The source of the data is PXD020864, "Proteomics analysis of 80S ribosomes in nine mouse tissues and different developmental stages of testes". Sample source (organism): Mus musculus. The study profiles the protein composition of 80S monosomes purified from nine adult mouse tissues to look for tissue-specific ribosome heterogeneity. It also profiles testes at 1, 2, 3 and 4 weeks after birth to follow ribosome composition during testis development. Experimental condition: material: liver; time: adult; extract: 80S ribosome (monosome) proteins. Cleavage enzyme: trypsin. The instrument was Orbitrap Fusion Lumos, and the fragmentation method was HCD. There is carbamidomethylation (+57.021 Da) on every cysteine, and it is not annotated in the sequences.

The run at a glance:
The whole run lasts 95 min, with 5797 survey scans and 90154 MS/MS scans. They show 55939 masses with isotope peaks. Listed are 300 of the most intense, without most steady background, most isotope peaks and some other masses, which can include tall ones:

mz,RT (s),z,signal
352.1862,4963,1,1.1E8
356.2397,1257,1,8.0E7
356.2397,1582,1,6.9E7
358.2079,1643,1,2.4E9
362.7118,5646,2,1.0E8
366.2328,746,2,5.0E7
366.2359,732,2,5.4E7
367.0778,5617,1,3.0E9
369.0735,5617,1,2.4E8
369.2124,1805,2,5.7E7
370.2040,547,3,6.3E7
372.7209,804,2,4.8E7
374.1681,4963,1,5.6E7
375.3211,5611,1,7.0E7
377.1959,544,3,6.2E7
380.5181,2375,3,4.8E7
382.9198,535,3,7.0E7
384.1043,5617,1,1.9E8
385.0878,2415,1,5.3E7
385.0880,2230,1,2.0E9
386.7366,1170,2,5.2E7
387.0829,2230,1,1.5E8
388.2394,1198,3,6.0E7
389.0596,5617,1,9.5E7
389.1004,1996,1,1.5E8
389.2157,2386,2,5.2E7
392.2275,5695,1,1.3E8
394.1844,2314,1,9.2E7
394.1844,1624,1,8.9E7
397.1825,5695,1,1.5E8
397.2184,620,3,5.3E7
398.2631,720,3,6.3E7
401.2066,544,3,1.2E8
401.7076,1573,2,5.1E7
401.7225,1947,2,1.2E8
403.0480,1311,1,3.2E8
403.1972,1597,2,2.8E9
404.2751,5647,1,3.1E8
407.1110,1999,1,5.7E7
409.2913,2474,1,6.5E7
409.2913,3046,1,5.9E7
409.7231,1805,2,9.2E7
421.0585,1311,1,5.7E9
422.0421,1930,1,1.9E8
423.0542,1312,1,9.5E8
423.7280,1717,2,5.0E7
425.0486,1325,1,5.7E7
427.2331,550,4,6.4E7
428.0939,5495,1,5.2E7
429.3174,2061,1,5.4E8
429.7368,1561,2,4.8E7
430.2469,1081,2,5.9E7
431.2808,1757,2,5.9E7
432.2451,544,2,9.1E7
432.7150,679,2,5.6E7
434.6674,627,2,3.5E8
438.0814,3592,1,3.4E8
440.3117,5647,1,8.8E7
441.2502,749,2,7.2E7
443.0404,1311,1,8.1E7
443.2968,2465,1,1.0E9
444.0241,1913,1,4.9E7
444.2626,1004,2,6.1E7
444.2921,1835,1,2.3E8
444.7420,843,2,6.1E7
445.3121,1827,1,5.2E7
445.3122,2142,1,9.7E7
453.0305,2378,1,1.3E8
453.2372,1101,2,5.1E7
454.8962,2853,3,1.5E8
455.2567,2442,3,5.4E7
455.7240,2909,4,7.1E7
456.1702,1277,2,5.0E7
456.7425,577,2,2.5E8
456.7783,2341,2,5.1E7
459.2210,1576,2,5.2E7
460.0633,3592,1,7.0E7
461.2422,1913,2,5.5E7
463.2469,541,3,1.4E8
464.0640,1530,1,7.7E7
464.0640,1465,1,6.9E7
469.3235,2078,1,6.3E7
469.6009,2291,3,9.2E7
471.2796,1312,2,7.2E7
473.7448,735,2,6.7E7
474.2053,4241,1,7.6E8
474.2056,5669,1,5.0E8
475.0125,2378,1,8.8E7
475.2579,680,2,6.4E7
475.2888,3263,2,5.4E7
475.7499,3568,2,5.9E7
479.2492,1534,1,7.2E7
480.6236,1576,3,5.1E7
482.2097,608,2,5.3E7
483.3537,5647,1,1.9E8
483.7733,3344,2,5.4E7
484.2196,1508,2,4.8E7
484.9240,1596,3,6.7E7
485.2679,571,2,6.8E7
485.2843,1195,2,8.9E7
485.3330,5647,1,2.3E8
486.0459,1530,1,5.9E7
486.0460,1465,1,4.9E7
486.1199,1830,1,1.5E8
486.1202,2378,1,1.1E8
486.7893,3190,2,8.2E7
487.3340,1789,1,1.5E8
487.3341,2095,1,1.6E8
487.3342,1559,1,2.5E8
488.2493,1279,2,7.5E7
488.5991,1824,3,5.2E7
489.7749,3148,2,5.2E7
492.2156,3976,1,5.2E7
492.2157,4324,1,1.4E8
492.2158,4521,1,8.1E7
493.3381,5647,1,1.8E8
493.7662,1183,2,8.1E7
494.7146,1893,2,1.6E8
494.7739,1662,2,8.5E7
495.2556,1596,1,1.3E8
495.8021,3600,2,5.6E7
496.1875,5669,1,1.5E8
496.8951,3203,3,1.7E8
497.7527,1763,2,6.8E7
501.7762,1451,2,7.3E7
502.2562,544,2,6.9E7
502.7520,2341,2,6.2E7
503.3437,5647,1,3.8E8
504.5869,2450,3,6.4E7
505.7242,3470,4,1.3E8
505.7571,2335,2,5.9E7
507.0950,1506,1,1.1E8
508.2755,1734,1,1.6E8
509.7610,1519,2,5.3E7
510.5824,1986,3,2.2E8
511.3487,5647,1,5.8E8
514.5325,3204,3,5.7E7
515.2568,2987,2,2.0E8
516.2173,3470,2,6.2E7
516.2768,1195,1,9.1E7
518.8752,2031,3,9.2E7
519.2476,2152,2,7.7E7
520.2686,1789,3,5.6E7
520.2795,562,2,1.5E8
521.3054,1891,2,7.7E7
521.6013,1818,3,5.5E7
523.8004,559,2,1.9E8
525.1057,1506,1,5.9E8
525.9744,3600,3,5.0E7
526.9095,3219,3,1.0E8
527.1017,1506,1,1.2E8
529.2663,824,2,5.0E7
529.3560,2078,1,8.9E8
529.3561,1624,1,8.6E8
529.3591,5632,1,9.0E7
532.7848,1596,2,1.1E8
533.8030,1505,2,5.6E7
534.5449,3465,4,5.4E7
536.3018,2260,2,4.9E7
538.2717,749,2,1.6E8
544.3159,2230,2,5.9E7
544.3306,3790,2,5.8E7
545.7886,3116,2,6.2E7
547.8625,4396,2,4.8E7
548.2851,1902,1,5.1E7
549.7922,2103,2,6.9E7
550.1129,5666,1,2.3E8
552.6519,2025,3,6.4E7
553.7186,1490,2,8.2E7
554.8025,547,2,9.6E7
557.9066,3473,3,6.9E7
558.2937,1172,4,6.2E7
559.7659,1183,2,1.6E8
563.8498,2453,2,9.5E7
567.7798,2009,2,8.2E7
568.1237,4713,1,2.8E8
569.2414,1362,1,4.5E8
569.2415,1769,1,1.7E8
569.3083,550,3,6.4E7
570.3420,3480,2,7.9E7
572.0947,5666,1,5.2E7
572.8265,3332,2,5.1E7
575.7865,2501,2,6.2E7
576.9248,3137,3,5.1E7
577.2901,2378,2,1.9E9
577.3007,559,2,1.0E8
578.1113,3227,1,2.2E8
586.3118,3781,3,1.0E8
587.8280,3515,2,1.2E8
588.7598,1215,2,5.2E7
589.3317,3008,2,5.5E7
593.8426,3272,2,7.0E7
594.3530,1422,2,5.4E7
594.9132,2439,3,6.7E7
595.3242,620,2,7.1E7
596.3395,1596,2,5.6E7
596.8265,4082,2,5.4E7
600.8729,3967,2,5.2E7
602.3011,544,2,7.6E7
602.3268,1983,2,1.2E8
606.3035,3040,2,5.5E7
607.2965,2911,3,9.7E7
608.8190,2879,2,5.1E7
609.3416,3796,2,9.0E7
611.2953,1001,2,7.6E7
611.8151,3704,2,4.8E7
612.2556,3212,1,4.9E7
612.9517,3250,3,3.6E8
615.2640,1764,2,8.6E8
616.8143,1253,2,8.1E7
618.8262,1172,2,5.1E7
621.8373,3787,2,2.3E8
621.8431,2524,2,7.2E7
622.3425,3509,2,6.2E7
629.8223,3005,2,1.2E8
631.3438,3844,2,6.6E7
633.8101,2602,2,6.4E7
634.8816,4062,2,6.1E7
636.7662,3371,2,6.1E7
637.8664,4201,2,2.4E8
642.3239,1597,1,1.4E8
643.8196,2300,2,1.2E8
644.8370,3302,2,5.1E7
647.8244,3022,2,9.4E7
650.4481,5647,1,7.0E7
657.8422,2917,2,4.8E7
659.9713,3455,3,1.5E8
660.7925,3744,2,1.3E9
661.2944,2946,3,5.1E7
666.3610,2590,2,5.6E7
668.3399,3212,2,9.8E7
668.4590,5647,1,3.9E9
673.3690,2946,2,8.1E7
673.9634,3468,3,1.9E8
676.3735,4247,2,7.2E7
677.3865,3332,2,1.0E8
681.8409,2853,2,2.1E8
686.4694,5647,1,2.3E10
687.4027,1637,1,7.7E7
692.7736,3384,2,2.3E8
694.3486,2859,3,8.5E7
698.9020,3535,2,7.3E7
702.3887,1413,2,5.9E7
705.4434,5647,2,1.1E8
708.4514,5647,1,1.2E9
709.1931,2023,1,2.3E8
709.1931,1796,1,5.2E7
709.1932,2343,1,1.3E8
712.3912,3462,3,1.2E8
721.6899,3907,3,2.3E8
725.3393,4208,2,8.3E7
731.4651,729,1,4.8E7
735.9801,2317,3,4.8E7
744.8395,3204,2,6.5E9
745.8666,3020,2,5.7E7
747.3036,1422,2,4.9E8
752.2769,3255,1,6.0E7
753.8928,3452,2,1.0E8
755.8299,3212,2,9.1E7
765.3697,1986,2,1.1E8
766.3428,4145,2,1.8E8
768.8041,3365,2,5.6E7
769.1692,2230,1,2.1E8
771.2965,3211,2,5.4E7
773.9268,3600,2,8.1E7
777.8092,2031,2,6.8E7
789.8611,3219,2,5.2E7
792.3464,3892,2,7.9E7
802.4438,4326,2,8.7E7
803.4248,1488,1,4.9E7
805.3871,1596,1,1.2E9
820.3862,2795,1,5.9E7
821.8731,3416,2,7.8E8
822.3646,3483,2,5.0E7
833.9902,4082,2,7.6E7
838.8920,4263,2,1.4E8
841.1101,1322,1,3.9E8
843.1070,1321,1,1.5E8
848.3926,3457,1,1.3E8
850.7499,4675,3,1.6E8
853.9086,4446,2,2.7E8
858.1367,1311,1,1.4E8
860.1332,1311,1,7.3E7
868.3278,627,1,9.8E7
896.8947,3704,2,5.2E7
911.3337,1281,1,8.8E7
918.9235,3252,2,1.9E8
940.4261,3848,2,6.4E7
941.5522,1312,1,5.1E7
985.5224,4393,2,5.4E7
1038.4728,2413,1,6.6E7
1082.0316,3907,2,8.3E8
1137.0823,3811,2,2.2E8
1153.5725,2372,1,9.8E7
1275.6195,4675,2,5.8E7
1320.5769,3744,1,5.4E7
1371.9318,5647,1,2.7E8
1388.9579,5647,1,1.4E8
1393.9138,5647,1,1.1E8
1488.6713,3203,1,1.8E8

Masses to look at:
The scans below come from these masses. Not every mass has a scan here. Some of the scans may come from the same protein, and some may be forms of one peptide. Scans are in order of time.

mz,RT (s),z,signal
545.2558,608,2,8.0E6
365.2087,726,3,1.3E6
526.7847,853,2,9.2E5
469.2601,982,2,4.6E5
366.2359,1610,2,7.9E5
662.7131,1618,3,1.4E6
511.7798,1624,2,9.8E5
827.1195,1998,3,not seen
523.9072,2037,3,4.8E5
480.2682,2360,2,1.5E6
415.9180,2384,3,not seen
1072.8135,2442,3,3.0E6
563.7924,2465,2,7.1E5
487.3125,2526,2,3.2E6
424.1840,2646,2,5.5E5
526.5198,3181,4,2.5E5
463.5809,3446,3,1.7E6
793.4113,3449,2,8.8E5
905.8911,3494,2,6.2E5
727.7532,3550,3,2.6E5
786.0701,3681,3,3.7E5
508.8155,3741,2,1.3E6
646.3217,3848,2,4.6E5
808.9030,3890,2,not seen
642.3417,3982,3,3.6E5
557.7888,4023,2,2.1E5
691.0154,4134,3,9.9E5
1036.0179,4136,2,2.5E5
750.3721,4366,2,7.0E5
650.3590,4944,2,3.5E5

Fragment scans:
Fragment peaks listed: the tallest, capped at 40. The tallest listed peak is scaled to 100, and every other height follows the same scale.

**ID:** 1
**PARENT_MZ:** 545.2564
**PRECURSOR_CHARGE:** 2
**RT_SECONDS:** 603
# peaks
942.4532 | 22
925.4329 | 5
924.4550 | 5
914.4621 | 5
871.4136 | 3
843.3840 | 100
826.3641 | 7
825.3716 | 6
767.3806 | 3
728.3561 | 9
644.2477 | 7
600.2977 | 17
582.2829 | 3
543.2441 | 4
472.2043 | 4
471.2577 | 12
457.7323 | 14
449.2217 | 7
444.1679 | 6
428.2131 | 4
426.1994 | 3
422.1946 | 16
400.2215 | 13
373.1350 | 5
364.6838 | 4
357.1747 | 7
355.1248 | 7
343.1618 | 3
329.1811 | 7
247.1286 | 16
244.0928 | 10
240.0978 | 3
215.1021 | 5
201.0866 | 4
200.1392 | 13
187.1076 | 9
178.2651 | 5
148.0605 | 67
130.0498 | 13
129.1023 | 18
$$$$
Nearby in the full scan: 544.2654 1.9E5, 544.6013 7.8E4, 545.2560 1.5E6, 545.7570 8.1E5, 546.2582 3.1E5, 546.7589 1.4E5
Fragment ions: {"130.0498": "y1-H2O", "148.0605": "y1", "187.1076": "DV-CO internal", "200.1392": "b2", "201.0866": "EA internal", "215.1021": "DV internal", "244.0928": "QD internal", "247.1286": "y2", "329.1811": "b3", "343.1618": "QDV internal", "355.1248": "EQD-H2O internal", "364.6838": "b7 2+", "373.1350": "EQD internal", "400.2215": "b4", "422.1946": "b8 2+", "471.2577": "b5", "472.2043": "y4-H2O", "582.2829": "b6-H2O", "600.2977": "b6", "728.3561": "b7", "825.3716": "b8-H2O", "826.3641": "b8-NH3", "843.3840": "b8", "914.4621": "a9", "925.4329": "b9-NH3", "942.4532": "b9"}
Call: AKEAAEQDVE (confidence 0.99)

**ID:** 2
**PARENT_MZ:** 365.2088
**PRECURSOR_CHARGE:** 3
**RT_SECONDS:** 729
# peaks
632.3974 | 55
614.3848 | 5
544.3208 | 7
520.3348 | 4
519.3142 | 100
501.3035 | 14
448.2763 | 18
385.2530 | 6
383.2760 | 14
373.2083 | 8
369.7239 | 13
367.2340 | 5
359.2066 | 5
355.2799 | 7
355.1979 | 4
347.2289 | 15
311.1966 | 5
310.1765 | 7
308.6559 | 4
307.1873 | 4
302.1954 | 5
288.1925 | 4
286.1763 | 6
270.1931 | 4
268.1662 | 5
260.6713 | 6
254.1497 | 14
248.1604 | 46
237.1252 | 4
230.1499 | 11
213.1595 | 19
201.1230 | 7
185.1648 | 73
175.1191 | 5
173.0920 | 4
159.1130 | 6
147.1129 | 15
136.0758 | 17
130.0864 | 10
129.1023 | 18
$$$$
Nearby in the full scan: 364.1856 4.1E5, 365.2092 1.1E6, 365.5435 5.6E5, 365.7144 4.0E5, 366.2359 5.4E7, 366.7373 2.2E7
Fragment ions: {"129.1023": "y1-H2O", "130.0864": "y1-NH3", "136.0758": "imm(Y)", "147.1129": "y1", "237.1252": "y3 2+", "260.6713": "b4 2+", "270.1931": "b2", "310.1765": "y2", "311.1966": "b5 2+", "355.2799": "a3", "359.2066": "precursor-H2O 3+", "383.2760": "b3", "520.3348": "b4"}
Call: RILHTYYK (confidence 0.99)

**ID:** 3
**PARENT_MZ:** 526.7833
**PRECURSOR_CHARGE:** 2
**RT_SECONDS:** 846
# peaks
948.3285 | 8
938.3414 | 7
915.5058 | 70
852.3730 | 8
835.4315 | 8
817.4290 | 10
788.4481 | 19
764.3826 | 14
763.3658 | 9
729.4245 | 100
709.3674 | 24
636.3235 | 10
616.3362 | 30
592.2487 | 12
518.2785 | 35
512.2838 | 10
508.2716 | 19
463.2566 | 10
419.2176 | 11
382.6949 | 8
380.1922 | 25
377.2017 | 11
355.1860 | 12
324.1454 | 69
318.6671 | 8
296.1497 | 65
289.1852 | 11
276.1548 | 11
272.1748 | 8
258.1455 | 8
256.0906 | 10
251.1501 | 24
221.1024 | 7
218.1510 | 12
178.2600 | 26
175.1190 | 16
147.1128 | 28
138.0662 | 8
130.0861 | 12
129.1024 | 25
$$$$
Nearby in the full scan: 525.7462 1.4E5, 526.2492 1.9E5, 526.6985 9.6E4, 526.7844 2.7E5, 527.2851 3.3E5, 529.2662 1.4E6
Fragment ions: {"129.1024": "y1-H2O", "130.0861": "y1-NH3", "147.1128": "y1", "218.1510": "y2", "289.1852": "y3", "296.1497": "a2", "318.6671": "b5 2+", "324.1454": "b2", "382.6949": "b6 2+", "419.2176": "b3-H2O", "508.2716": "b4", "518.2785": "precursor-NH3 2+", "616.3362": "y6", "636.3235": "b5", "729.4245": "y7", "764.3826": "b6", "835.4315": "b7", "915.5058": "y8"}
Call: HWLAQQAAK (confidence 0.99)

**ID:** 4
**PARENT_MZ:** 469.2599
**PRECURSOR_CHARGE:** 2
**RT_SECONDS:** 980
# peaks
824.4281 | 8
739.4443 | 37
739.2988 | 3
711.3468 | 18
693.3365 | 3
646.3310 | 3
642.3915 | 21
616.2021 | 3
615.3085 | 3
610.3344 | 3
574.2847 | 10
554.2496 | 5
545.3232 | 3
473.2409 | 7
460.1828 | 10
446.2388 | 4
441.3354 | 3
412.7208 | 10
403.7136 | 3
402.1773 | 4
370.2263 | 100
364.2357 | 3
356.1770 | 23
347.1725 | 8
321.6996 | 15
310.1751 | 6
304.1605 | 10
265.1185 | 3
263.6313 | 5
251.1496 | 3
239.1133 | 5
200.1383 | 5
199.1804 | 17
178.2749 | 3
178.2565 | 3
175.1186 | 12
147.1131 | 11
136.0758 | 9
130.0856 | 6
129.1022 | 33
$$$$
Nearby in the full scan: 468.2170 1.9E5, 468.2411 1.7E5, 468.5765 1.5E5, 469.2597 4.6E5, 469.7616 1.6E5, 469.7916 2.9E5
Compared with scan 2, this peptide measures about 156.10 Da lighter. The peaks in common include that scan's y1 and y2. Shifted by that mass: scan 2's b4 to 364.2357 (b3 here).
Fragment ions: {"129.1022": "y1-H2O", "130.0856": "y1-NH3", "136.0758": "imm(Y)", "147.1131": "y1", "199.1804": "a2", "310.1751": "y2", "347.1725": "y5-H2O 2+", "356.1770": "y5 2+", "364.2357": "b3", "402.1773": "HTY internal", "403.7136": "y6-H2O 2+", "412.7208": "y6 2+", "473.2409": "y3", "574.2847": "y4", "610.3344": "b5-H2O", "693.3365": "y5-H2O", "711.3468": "y5", "824.4281": "y6"}
Call: ILHTYYK (confidence 0.99)

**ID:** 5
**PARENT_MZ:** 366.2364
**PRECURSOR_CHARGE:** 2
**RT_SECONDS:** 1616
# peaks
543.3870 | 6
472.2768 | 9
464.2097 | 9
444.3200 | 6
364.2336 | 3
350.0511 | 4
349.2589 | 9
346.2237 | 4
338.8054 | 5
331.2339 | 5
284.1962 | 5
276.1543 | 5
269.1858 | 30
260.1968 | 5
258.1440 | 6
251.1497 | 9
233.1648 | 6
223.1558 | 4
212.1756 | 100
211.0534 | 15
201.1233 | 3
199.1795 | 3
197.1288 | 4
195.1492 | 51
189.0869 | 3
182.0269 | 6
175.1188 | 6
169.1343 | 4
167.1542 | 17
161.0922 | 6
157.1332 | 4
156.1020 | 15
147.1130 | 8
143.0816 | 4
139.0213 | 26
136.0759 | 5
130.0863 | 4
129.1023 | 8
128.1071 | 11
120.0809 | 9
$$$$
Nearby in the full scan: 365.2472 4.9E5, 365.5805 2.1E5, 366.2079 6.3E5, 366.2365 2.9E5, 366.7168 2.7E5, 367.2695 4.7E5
Fragment ions: {"129.1023": "y1-H2O", "130.0863": "y1-NH3", "147.1130": "y1", "161.0922": "a2", "189.0869": "b2", "260.1968": "y2", "331.2339": "y3", "444.3200": "y4", "472.2768": "b5", "543.3870": "y5"}
Call: STVLALK (confidence 0.90)

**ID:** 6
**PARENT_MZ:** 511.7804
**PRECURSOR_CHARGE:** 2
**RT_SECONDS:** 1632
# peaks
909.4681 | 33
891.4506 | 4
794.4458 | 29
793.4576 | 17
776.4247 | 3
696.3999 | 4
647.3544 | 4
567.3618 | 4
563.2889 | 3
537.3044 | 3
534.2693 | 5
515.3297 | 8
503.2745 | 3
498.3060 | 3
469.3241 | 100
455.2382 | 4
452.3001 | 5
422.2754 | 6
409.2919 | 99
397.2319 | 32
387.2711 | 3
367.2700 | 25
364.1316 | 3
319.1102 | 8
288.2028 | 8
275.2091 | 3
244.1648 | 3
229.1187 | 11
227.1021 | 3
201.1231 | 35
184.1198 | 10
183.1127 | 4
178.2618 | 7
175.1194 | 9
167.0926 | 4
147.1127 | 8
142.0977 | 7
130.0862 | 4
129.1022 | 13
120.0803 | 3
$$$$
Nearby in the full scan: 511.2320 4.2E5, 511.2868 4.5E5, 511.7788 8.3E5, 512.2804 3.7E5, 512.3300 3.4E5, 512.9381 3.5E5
Fragment ions: {"120.0803": "imm(F)", "129.1022": "y1-H2O", "130.0862": "y1-NH3", "147.1127": "y1", "201.1231": "a2", "229.1187": "b2", "275.2091": "y2", "422.2754": "y3", "455.2382": "y8 2+", "537.3044": "y4", "776.4247": "y7-H2O", "794.4458": "y7", "891.4506": "y8-H2O", "909.4681": "y8"}
Call: IDGSLDFKK (confidence 0.99)

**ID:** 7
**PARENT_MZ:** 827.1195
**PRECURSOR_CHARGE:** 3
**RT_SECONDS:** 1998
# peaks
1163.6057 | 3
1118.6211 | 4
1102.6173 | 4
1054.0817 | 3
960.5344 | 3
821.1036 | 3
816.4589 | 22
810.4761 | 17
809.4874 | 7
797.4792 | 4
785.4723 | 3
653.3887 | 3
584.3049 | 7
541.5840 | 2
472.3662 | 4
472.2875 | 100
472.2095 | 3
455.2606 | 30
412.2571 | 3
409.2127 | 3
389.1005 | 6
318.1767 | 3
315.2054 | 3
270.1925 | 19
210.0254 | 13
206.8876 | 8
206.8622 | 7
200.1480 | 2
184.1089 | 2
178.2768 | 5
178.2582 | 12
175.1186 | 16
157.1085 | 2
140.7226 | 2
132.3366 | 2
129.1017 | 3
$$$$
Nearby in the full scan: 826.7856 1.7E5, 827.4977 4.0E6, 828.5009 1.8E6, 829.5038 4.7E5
Fragment ions: none made
Call: no confident match

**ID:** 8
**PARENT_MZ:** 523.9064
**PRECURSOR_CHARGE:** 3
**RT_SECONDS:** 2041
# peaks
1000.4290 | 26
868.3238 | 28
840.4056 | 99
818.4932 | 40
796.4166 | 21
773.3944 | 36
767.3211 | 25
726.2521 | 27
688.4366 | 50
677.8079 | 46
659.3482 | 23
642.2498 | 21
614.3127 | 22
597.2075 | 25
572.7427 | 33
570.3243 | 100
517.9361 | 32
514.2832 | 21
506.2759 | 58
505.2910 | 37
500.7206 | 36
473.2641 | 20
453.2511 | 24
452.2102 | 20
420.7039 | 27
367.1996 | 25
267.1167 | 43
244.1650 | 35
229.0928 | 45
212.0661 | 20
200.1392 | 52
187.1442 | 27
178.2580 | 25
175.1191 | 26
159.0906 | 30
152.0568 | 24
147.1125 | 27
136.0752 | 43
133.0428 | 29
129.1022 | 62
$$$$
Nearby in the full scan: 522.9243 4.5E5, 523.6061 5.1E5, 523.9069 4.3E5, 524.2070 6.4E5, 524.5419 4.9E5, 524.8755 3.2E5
Fragment ions: {"129.1022": "y1-H2O", "133.0428": "imm(C(cam))", "147.1125": "y1", "212.0661": "b2-NH3", "229.0928": "b2", "420.7039": "y7 2+", "500.7206": "y8 2+", "614.3127": "y5", "840.4056": "y7", "1000.4290": "y8"}
Call: NNIDICPECGHLK (confidence 0.90)

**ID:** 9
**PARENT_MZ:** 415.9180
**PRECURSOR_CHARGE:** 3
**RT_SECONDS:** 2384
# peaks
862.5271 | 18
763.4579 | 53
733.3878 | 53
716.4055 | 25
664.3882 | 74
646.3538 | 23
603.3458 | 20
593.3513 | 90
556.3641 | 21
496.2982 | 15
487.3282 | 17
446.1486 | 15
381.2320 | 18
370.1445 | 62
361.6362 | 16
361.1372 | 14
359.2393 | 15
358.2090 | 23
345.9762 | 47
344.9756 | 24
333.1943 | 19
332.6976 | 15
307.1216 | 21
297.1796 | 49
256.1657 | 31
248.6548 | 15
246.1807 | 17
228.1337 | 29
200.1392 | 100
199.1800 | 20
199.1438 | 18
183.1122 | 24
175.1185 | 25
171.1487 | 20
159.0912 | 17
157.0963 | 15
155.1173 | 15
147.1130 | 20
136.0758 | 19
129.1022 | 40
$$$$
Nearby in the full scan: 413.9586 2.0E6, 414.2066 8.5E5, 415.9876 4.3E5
Fragment ions: {"129.1022": "GV-CO internal", "157.0963": "GV internal", "171.1487": "VV-CO internal", "175.1185": "y1", "199.1438": "VV internal", "200.1392": "a2", "228.1337": "b2", "248.6548": "y4 2+", "256.1657": "GVV internal", "297.1796": "y5 2+", "332.6976": "y6 2+", "359.2393": "y3", "496.2982": "y4", "593.3513": "y5", "664.3882": "y6", "763.4579": "y7", "862.5271": "y8"}
Call: NLGVVVAPHALR (confidence 0.99)

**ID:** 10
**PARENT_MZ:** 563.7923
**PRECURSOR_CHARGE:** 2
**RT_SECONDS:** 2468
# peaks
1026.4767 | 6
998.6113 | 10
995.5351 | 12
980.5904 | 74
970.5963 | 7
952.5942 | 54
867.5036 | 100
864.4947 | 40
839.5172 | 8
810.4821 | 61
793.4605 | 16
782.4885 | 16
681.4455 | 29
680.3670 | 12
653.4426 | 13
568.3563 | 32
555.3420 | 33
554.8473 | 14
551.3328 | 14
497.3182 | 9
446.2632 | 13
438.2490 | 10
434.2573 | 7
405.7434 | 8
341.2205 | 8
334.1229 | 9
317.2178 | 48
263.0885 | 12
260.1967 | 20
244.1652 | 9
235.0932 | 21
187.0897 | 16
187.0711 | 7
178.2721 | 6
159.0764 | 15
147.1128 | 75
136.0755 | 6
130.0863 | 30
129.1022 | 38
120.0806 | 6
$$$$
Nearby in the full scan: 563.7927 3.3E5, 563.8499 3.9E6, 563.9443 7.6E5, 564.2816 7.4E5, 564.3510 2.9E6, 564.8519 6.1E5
Fragment ions: {"129.1022": "y1-H2O", "130.0863": "y1-NH3", "147.1128": "y1", "235.0932": "a2", "263.0885": "b2", "334.1229": "b3", "438.2490": "y4", "551.3328": "y5", "680.3670": "y6", "793.4605": "y7", "864.4947": "y8", "995.5351": "y9"}
Call: MMALELGPHK (confidence 0.99)
Looks chimeric with: RVLQALEGLK (2+), giving y2 260.1967, y3 317.2178, y4 446.2632, b4 497.3182, b5 568.3563, b6 681.4455, b7 810.4821, b8 867.5036, y9 970.5963, b9 980.5904

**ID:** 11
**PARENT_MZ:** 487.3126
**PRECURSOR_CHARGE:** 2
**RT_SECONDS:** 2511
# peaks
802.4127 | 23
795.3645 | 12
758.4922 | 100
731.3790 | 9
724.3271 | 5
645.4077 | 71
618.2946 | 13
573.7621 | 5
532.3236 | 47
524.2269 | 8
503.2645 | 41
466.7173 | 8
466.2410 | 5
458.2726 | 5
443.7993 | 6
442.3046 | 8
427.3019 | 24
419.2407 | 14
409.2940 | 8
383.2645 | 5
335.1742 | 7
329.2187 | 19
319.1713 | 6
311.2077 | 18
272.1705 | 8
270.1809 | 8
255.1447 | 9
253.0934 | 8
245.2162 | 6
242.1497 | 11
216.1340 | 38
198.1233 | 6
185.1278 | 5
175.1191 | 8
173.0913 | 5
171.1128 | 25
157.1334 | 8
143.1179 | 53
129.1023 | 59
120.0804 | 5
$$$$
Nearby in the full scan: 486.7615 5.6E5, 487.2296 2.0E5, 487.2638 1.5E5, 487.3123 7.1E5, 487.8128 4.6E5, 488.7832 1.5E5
Fragment ions: {"120.0804": "imm(F)", "175.1191": "y1", "198.1233": "b2-H2O", "216.1340": "b2", "255.1447": "y2-NH3", "272.1705": "y2", "311.2077": "b3-H2O", "329.2187": "b3", "419.2407": "y3", "442.3046": "b4", "443.7993": "y7 2+", "532.3236": "y4", "645.4077": "y5", "758.4922": "y6"}
Call: SKLILFPR (confidence 0.99)
Looks chimeric with: GIALDPAMGK (2+), giving b2 171.1128, b3 242.1497, y3 335.1742, y5 503.2645, y6 618.2946, y7 731.3790, y8 802.4127

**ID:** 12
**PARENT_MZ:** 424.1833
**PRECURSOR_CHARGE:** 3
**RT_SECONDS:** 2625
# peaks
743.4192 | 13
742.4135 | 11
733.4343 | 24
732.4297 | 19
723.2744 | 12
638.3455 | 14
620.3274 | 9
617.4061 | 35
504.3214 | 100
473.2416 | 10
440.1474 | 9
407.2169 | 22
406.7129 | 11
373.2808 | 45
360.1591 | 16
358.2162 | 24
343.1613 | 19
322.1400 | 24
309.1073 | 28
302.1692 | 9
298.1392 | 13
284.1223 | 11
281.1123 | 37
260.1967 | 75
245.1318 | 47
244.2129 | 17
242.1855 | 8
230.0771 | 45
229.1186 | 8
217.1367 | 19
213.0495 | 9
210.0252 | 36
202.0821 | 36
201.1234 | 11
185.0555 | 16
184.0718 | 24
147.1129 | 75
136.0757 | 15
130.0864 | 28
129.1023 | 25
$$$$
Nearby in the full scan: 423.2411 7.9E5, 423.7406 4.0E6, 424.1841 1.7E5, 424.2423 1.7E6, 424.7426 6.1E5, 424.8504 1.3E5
Fragment ions: none made
Call: no reliable match
Seems to contain ions of: NDLMLIK (2+), giving y1 147.1129, b2 230.0771, y2 260.1967, b3 343.1613, y3 373.2808, y4 504.3214, y5 617.4061, y6 732.4297

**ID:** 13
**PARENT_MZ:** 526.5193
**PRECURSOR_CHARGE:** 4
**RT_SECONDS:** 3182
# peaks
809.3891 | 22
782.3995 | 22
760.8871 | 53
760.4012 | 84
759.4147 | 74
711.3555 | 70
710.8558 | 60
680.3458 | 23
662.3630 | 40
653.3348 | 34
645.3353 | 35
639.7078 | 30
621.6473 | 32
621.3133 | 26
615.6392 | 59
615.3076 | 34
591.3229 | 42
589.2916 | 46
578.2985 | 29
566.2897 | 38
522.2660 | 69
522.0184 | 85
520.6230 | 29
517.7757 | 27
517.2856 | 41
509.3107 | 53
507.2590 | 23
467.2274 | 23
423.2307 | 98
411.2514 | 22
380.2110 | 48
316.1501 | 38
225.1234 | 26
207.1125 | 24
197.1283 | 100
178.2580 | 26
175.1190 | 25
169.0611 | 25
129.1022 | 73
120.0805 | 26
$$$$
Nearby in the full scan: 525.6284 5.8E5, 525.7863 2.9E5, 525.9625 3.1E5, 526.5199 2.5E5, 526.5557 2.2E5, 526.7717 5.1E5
Fragment ions: {"120.0805": "imm(F)", "175.1190": "y1", "225.1234": "b2-NH3", "467.2274": "b4-H2O", "507.2590": "y12 3+", "522.0184": "precursor-H2O 4+", "522.2660": "precursor-NH3 4+", "566.2897": "b5-H2O", "578.2985": "y14 3+", "589.2916": "y9 2+", "621.3133": "y15 3+", "621.6473": "y15 3+ M+1", "645.3353": "y5", "653.3348": "y10 2+", "710.8558": "y11 2+", "711.3555": "y11 2+ M+1", "760.4012": "y12 2+", "782.3995": "y6"}
Call: QIENVVDKTFFHQENVR (confidence 0.99)

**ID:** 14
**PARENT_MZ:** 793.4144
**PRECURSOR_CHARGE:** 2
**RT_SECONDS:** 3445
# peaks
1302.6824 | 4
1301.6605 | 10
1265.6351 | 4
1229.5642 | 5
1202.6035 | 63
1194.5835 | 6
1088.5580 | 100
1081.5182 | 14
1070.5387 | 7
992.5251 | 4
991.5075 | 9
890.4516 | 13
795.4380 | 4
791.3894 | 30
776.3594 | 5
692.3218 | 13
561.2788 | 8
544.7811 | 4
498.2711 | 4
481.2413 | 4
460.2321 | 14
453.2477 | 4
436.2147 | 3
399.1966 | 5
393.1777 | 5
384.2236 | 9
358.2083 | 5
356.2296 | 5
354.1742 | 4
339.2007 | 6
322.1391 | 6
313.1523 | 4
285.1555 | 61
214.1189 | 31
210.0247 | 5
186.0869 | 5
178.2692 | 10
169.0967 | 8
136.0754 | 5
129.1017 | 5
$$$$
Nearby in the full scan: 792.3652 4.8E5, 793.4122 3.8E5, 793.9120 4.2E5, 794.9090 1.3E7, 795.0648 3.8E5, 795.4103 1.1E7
Fragment ions: {"186.0869": "NA internal", "214.1189": "b2", "285.1555": "b3", "313.1523": "NPT internal", "356.2296": "a4", "384.2236": "b4", "399.1966": "NAVN internal", "460.2321": "y4", "481.2413": "b5-NH3", "498.2711": "b5", "544.7811": "y10 2+", "561.2788": "y5", "692.3218": "y6", "791.3894": "y7", "795.4380": "b8", "890.4516": "y8", "991.5075": "y9", "1070.5387": "y10-H2O", "1088.5580": "y10", "1202.6035": "y11", "1301.6605": "y12"}
Call: VNAVNPTVVMTPMGR (confidence 0.99)

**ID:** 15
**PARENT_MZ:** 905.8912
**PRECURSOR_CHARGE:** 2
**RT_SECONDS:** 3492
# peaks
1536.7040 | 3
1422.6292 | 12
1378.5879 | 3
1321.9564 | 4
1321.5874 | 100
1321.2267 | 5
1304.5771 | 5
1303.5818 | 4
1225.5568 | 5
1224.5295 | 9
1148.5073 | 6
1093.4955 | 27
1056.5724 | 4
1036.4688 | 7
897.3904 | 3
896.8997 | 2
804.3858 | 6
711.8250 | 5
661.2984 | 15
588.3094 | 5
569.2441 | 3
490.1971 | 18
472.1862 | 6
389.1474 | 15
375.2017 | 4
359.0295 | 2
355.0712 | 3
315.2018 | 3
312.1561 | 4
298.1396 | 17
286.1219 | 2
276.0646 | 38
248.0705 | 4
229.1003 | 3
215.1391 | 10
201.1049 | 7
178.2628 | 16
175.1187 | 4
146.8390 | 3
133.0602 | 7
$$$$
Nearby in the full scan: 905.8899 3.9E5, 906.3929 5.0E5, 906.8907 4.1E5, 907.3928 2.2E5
Fragment ions: {"175.1187": "y1", "201.1049": "PM-CO internal", "215.1391": "LT internal", "229.1003": "PM internal", "248.0705": "a2", "276.0646": "b2", "286.1219": "PMG internal", "375.2017": "y3", "389.1474": "b3", "472.1862": "b4-H2O", "490.1971": "b4", "569.2441": "b5-H2O", "588.3094": "y5", "661.2984": "y12 2+", "711.8250": "y13 2+", "804.3858": "y7", "897.3904": "precursor-NH3 2+", "1036.4688": "y9", "1093.4955": "y10", "1224.5295": "y11", "1303.5818": "y12-H2O", "1304.5771": "y12-NH3", "1321.5874": "y12", "1422.6292": "y13"}
Call: DCLTPMGMTSENVAER (confidence 0.99)

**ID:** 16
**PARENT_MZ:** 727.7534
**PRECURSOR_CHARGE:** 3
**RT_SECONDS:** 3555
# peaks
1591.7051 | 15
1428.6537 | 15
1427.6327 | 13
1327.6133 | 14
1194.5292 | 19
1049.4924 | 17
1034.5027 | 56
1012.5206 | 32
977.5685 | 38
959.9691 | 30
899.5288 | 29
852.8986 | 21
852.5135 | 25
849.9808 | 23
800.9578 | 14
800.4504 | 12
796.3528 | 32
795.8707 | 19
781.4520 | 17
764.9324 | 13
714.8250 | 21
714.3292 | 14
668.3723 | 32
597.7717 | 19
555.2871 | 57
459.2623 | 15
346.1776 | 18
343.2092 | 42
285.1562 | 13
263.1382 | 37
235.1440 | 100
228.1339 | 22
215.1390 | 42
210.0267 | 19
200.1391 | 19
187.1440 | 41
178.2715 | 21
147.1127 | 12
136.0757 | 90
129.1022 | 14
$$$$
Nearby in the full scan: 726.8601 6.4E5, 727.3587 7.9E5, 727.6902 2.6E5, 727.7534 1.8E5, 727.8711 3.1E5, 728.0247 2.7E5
Compared with scan 9, the neutral mass is about 935.51 Da heavier. The peaks in common include scan 9's b2. Moved by the same mass, divided by the ion's charge: scan 9's y5 2+ to 764.9324 (y13 2+ here), y6 2+ to 800.4504 (y14 2+ here).
Fragment ions: {"200.1391": "a2", "228.1339": "b2", "235.1440": "y4-NH3 2+", "285.1562": "b3", "764.9324": "y13 2+", "800.4504": "y14 2+", "800.9578": "y14 2+ M+1", "849.9808": "y15 2+", "899.5288": "y16 2+", "977.5685": "y18 2+"}
Call: NLGVVVAPHALRLPEEPITR (confidence 0.90)

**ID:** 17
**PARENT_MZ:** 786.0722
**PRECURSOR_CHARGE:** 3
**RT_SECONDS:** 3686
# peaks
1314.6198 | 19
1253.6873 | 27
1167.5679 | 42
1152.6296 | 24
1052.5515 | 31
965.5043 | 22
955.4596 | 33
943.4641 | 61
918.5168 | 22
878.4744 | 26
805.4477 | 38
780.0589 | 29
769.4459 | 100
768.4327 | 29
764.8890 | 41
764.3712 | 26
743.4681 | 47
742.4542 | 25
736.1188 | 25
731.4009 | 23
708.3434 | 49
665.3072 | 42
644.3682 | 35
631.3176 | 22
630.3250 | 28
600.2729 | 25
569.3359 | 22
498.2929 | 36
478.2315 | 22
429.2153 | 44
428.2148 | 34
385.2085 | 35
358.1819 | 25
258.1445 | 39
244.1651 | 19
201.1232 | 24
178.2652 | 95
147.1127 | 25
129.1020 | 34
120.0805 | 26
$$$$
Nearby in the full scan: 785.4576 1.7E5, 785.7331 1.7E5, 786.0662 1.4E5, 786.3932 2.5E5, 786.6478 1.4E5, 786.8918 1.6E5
Fragment ions: {"120.0805": "imm(F)", "129.1020": "y1-H2O", "147.1127": "y1", "258.1445": "y2-NH3", "428.2148": "ADIQ internal", "478.2315": "b8 2+", "600.2729": "b5", "780.0589": "precursor-NH3 3+", "805.4477": "y7", "878.4744": "y15 2+", "918.5168": "y8", "955.4596": "b8", "1152.6296": "y10", "1253.6873": "y11"}
Call: QREADIQNFTSFISKDSIQK picked at isotope +1 (confidence 0.90)

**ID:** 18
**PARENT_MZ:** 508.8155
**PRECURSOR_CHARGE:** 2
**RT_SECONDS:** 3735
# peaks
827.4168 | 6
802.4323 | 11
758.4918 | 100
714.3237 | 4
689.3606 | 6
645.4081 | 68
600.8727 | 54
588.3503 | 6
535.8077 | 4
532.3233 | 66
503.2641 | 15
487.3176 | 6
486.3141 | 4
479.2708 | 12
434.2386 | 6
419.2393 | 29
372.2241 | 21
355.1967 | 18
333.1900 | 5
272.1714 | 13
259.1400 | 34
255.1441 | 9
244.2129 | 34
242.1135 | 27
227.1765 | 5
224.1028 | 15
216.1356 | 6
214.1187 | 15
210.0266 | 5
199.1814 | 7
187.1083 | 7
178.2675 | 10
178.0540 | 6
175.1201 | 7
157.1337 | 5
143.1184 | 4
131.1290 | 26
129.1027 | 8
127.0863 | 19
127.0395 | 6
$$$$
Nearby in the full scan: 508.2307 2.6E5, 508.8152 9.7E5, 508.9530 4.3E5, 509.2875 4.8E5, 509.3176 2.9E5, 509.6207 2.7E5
Fragment ions: {"175.1201": "y1", "199.1814": "LI-CO internal", "227.1765": "LI internal", "242.1135": "b2-NH3", "255.1441": "y2-NH3", "259.1400": "b2", "272.1714": "y2", "355.1967": "b3-NH3", "372.2241": "b3", "419.2393": "y3", "532.3233": "y4", "645.4081": "y5", "758.4918": "y6"}
Call: SK[+43.0058]LILFPR (confidence 0.45) / [+43.0058]-SKLILFPR (confidence 0.40)
The doubt is over which residue is modified.

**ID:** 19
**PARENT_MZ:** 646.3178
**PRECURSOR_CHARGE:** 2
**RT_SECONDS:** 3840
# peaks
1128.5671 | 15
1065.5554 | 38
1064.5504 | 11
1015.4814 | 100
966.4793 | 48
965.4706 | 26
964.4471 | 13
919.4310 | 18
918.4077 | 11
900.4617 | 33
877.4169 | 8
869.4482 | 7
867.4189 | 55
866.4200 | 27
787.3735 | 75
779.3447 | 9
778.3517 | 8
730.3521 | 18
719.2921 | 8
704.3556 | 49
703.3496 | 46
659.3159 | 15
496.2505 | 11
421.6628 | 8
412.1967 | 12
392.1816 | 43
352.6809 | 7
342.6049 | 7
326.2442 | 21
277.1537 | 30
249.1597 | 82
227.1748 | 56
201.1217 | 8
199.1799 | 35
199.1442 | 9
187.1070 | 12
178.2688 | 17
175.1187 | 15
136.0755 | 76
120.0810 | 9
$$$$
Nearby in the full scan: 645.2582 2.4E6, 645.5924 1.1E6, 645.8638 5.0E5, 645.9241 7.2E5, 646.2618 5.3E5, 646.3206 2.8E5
Fragment ions: {"136.0755": "imm(Y)", "175.1187": "y1", "249.1597": "a2", "277.1537": "b2", "392.1816": "b3", "496.2505": "y4", "659.3159": "y5", "730.3521": "y6", "787.3735": "y7", "900.4617": "y8", "1015.4814": "y9", "1128.5671": "y10"}
Call: YLDLGAYYSAR (confidence 0.99)

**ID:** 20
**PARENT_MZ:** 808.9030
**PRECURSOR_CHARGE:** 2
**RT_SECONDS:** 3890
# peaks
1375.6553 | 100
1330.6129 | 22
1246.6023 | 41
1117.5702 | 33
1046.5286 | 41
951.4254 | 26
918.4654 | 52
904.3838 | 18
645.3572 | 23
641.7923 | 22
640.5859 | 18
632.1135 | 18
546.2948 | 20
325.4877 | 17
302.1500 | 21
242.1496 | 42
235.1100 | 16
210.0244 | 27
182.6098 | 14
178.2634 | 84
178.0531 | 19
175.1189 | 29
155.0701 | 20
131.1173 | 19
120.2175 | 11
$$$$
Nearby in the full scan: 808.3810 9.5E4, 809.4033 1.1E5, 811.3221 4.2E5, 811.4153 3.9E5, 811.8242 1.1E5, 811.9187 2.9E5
Fragment ions: {"175.1189": "y1", "242.1496": "b2", "546.2948": "y4", "645.3572": "y5", "918.4654": "y7", "1046.5286": "y8", "1117.5702": "y9", "1246.6023": "y10", "1375.6553": "y11"}
Call: IQEEAQCLVEELR (confidence 0.99)

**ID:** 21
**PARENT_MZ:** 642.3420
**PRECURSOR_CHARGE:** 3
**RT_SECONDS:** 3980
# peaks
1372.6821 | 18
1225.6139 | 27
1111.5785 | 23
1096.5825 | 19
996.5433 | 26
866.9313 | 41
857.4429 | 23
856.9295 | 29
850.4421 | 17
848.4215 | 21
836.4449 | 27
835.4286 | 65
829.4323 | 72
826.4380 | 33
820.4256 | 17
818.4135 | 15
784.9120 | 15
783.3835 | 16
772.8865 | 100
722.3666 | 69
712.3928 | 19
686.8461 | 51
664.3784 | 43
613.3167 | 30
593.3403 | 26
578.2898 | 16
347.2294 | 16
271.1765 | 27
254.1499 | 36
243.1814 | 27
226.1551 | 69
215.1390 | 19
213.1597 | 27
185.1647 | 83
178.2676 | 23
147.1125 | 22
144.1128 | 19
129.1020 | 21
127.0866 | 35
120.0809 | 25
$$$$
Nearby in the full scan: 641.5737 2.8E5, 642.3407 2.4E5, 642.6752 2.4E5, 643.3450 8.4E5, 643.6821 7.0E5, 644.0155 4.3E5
Fragment ions: {"120.0809": "imm(F)", "185.1647": "a2", "213.1597": "b2", "271.1765": "y2-NH3", "593.3403": "y5", "664.3784": "y6", "829.4323": "b7", "848.4215": "y14-NH3 2+", "856.9295": "y14 2+", "1096.5825": "y9"}
Call: VITEEEKNFK[+43.0058]AFASLR (confidence 0.30) / [+43.0058]-VITEEEKNFKAFASLR (confidence 0.05) / none of these (confidence 0.65)
The doubt is over which residue is modified.

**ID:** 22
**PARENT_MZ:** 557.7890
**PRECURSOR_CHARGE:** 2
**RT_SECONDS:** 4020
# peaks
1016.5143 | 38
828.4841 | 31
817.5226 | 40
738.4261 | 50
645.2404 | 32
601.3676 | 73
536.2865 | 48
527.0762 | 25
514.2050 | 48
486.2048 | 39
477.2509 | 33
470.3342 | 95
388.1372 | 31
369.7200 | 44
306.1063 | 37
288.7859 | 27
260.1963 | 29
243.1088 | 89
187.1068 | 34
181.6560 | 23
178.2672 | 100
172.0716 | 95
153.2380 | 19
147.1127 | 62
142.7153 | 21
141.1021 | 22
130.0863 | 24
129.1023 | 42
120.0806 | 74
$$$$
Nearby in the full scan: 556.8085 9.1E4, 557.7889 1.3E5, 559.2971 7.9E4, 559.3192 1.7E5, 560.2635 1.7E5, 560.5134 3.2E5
Fragment ions: {"120.0806": "imm(F)", "129.1023": "y1-H2O", "130.0863": "y1-NH3", "147.1127": "y1", "260.1963": "y2", "306.1063": "b2", "369.7200": "y6 2+", "470.3342": "y4", "486.2048": "a4", "514.2050": "b4", "601.3676": "y5", "645.2404": "b5", "738.4261": "y6"}
Call: [+43.0058]-DFAHMPLLK (confidence 0.85) / none of these (confidence 0.15)

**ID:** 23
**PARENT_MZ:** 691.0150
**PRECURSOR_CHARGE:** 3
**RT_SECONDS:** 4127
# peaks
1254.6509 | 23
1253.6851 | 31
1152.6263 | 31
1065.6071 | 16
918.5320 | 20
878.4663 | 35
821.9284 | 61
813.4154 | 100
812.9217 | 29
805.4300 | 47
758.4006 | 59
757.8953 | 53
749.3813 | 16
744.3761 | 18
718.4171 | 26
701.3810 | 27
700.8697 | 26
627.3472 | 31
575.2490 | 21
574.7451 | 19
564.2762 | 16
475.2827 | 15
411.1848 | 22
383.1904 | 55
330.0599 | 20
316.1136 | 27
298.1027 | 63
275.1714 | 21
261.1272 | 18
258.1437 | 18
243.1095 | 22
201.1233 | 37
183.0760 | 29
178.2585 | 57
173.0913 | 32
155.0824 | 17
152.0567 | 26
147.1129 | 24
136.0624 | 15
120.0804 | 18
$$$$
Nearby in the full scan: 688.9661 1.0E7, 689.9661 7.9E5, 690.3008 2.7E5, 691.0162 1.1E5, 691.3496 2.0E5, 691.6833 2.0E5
Fragment ions: {"120.0804": "imm(F)", "147.1129": "y1", "173.0913": "a2", "183.0760": "b2-H2O", "201.1233": "IS internal", "243.1095": "QN internal", "258.1437": "y2-NH3", "275.1714": "y2", "298.1027": "b3-H2O", "316.1136": "b3", "411.1848": "b4-H2O", "475.2827": "y4", "627.3472": "y11 2+", "700.8697": "y12 2+", "701.3810": "y6-NH3", "718.4171": "y6", "749.3813": "y13-NH3 2+", "757.8953": "y13 2+", "758.4006": "y13 2+ M+1", "805.4300": "y7", "812.9217": "y14-H2O 2+", "813.4154": "y14-NH3 2+", "821.9284": "y14 2+", "878.4663": "y15 2+", "918.5320": "y8", "1065.6071": "y9", "1152.6263": "y10", "1253.6851": "y11"}
Call: EADIQNFTSFISKDSIQK (confidence 0.99)

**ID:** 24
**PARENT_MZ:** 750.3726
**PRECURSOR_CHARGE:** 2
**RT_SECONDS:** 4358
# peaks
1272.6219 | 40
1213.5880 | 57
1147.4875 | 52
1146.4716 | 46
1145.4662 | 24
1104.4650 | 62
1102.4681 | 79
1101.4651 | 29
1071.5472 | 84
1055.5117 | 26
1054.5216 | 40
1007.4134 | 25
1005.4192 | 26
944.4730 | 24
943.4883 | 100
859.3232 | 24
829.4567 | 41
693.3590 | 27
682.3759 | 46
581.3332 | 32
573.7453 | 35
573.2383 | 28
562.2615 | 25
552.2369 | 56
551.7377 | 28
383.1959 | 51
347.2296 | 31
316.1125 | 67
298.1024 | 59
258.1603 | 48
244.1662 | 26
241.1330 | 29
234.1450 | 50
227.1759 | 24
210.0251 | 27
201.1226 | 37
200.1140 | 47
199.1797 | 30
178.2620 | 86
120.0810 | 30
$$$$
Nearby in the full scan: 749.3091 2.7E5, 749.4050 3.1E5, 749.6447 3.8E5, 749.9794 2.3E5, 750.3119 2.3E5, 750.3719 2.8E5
Relative to scan 23, the neutral mass is about 571.29 Da lighter. Shared peaks include that scan's b3. Shifted by that mass: that scan's y7 to 234.1450 (y2 here), y8 to 347.2296 (y3 here), y10 to 581.3332 (y5 here).
Fragment ions: {"120.0810": "imm(F)", "234.1450": "y2", "298.1024": "b3-H2O", "316.1125": "b3", "347.2296": "y3", "581.3332": "y5", "682.3759": "y6", "829.4567": "y7", "943.4883": "y8", "1054.5216": "y9-NH3", "1071.5472": "y9"}
Call: EADIQNFTSFISK (confidence 0.99)

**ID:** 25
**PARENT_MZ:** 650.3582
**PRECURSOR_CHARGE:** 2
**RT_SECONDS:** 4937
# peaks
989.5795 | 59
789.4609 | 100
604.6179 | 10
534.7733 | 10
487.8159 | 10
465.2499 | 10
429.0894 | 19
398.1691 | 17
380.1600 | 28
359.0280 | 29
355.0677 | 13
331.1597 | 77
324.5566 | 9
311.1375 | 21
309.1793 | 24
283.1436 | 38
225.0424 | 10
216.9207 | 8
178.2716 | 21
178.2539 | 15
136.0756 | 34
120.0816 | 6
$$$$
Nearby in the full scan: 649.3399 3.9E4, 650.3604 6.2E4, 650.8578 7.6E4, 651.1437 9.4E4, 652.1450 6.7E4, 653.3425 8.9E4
Fragment ions: {"120.0816": "imm(F)", "136.0756": "imm(Y)", "283.1436": "a2", "311.1375": "b2", "380.1600": "b3-H2O", "398.1691": "b3", "789.4609": "y7", "989.5795": "y9"}
Call: YFSLPSVIFAR (confidence 0.90)

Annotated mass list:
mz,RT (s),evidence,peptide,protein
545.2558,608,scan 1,AKEAAEQDVE,Rpl13
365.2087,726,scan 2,RILHTYYK,Eif3c
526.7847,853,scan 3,HWLAQQAAK,Mrpl9
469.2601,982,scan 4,ILHTYYK,Eif3c
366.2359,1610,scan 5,STVLALK,Dcxr
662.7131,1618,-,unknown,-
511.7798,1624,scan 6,IDGSLDFKK,Fgg
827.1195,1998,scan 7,unknown,-
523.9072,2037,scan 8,NNIDICPECGHLK,Mrpl32
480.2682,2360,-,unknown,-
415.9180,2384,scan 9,NLGVVVAPHALR,Mrpl9
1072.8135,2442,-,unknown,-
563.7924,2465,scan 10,MMALELGPHK,Dcxr
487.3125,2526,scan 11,SKLILFPR,Rpl13
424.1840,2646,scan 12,unknown,-
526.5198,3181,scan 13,QIENVVDKTFFHQENVR,Lsg1
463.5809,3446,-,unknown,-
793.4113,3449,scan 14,VNAVNPTVVMTPMGR,Dcxr
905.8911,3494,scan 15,DCLTPMGMTSENVAER,Acaa1a
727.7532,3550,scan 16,NLGVVVAPHALRLPEEPITR,Mrpl9
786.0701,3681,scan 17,QREADIQNFTSFISKDSIQK picked at isotope +1,Eci1
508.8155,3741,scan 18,SK[+43.0058]LILFPR (site uncertain),Rpl13
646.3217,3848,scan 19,YLDLGAYYSAR,Ndufb10
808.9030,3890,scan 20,IQEEAQCLVEELR,Cyp2b10
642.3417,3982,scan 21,VITEEEKNFK[+43.0058]AFASLR (only a guess),"Rpl13, if the peptide is right"
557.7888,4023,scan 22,[+43.0058]-DFAHMPLLK,Cyp27a1
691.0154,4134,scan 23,EADIQNFTSFISKDSIQK,Eci1
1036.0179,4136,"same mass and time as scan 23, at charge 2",EADIQNFTSFISKDSIQK,Eci1
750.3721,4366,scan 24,EADIQNFTSFISK,Eci1
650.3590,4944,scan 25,YFSLPSVIFAR,Ugt1a9

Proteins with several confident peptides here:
- Scans 1, 11 and 18: 2 peptides of Large ribosomal subunit protein eL13 (Rpl13, P47963). These scans cover residues 122-129 and 199-208 of its 211 residues. Scan 21 may belong here too.
- Scans 2 and 4: 2 peptides of Eukaryotic translation initiation factor 3 subunit C (Eif3c, Q8R1B4). These scans cover residues 504-511 of its 911 residues.
- Scans 3, 9 and 16: 3 peptides of Large ribosomal subunit protein bL9m (Mrpl9, Q99N94). These scans cover residues 193-212 and 247-255 of its 265 residues.
- Scans 5, 10 and 14: 3 peptides of L-xylulose reductase (Dcxr, Q91X52). These scans cover residues 22-28, 162-171 and 174-188 of its 244 residues.
- Scans 17, 23 and 24: 3 peptides of Enoyl-CoA delta isomerase 1, mitochondrial (Eci1, P42125). These scans cover residues 256-275 of its 289 residues.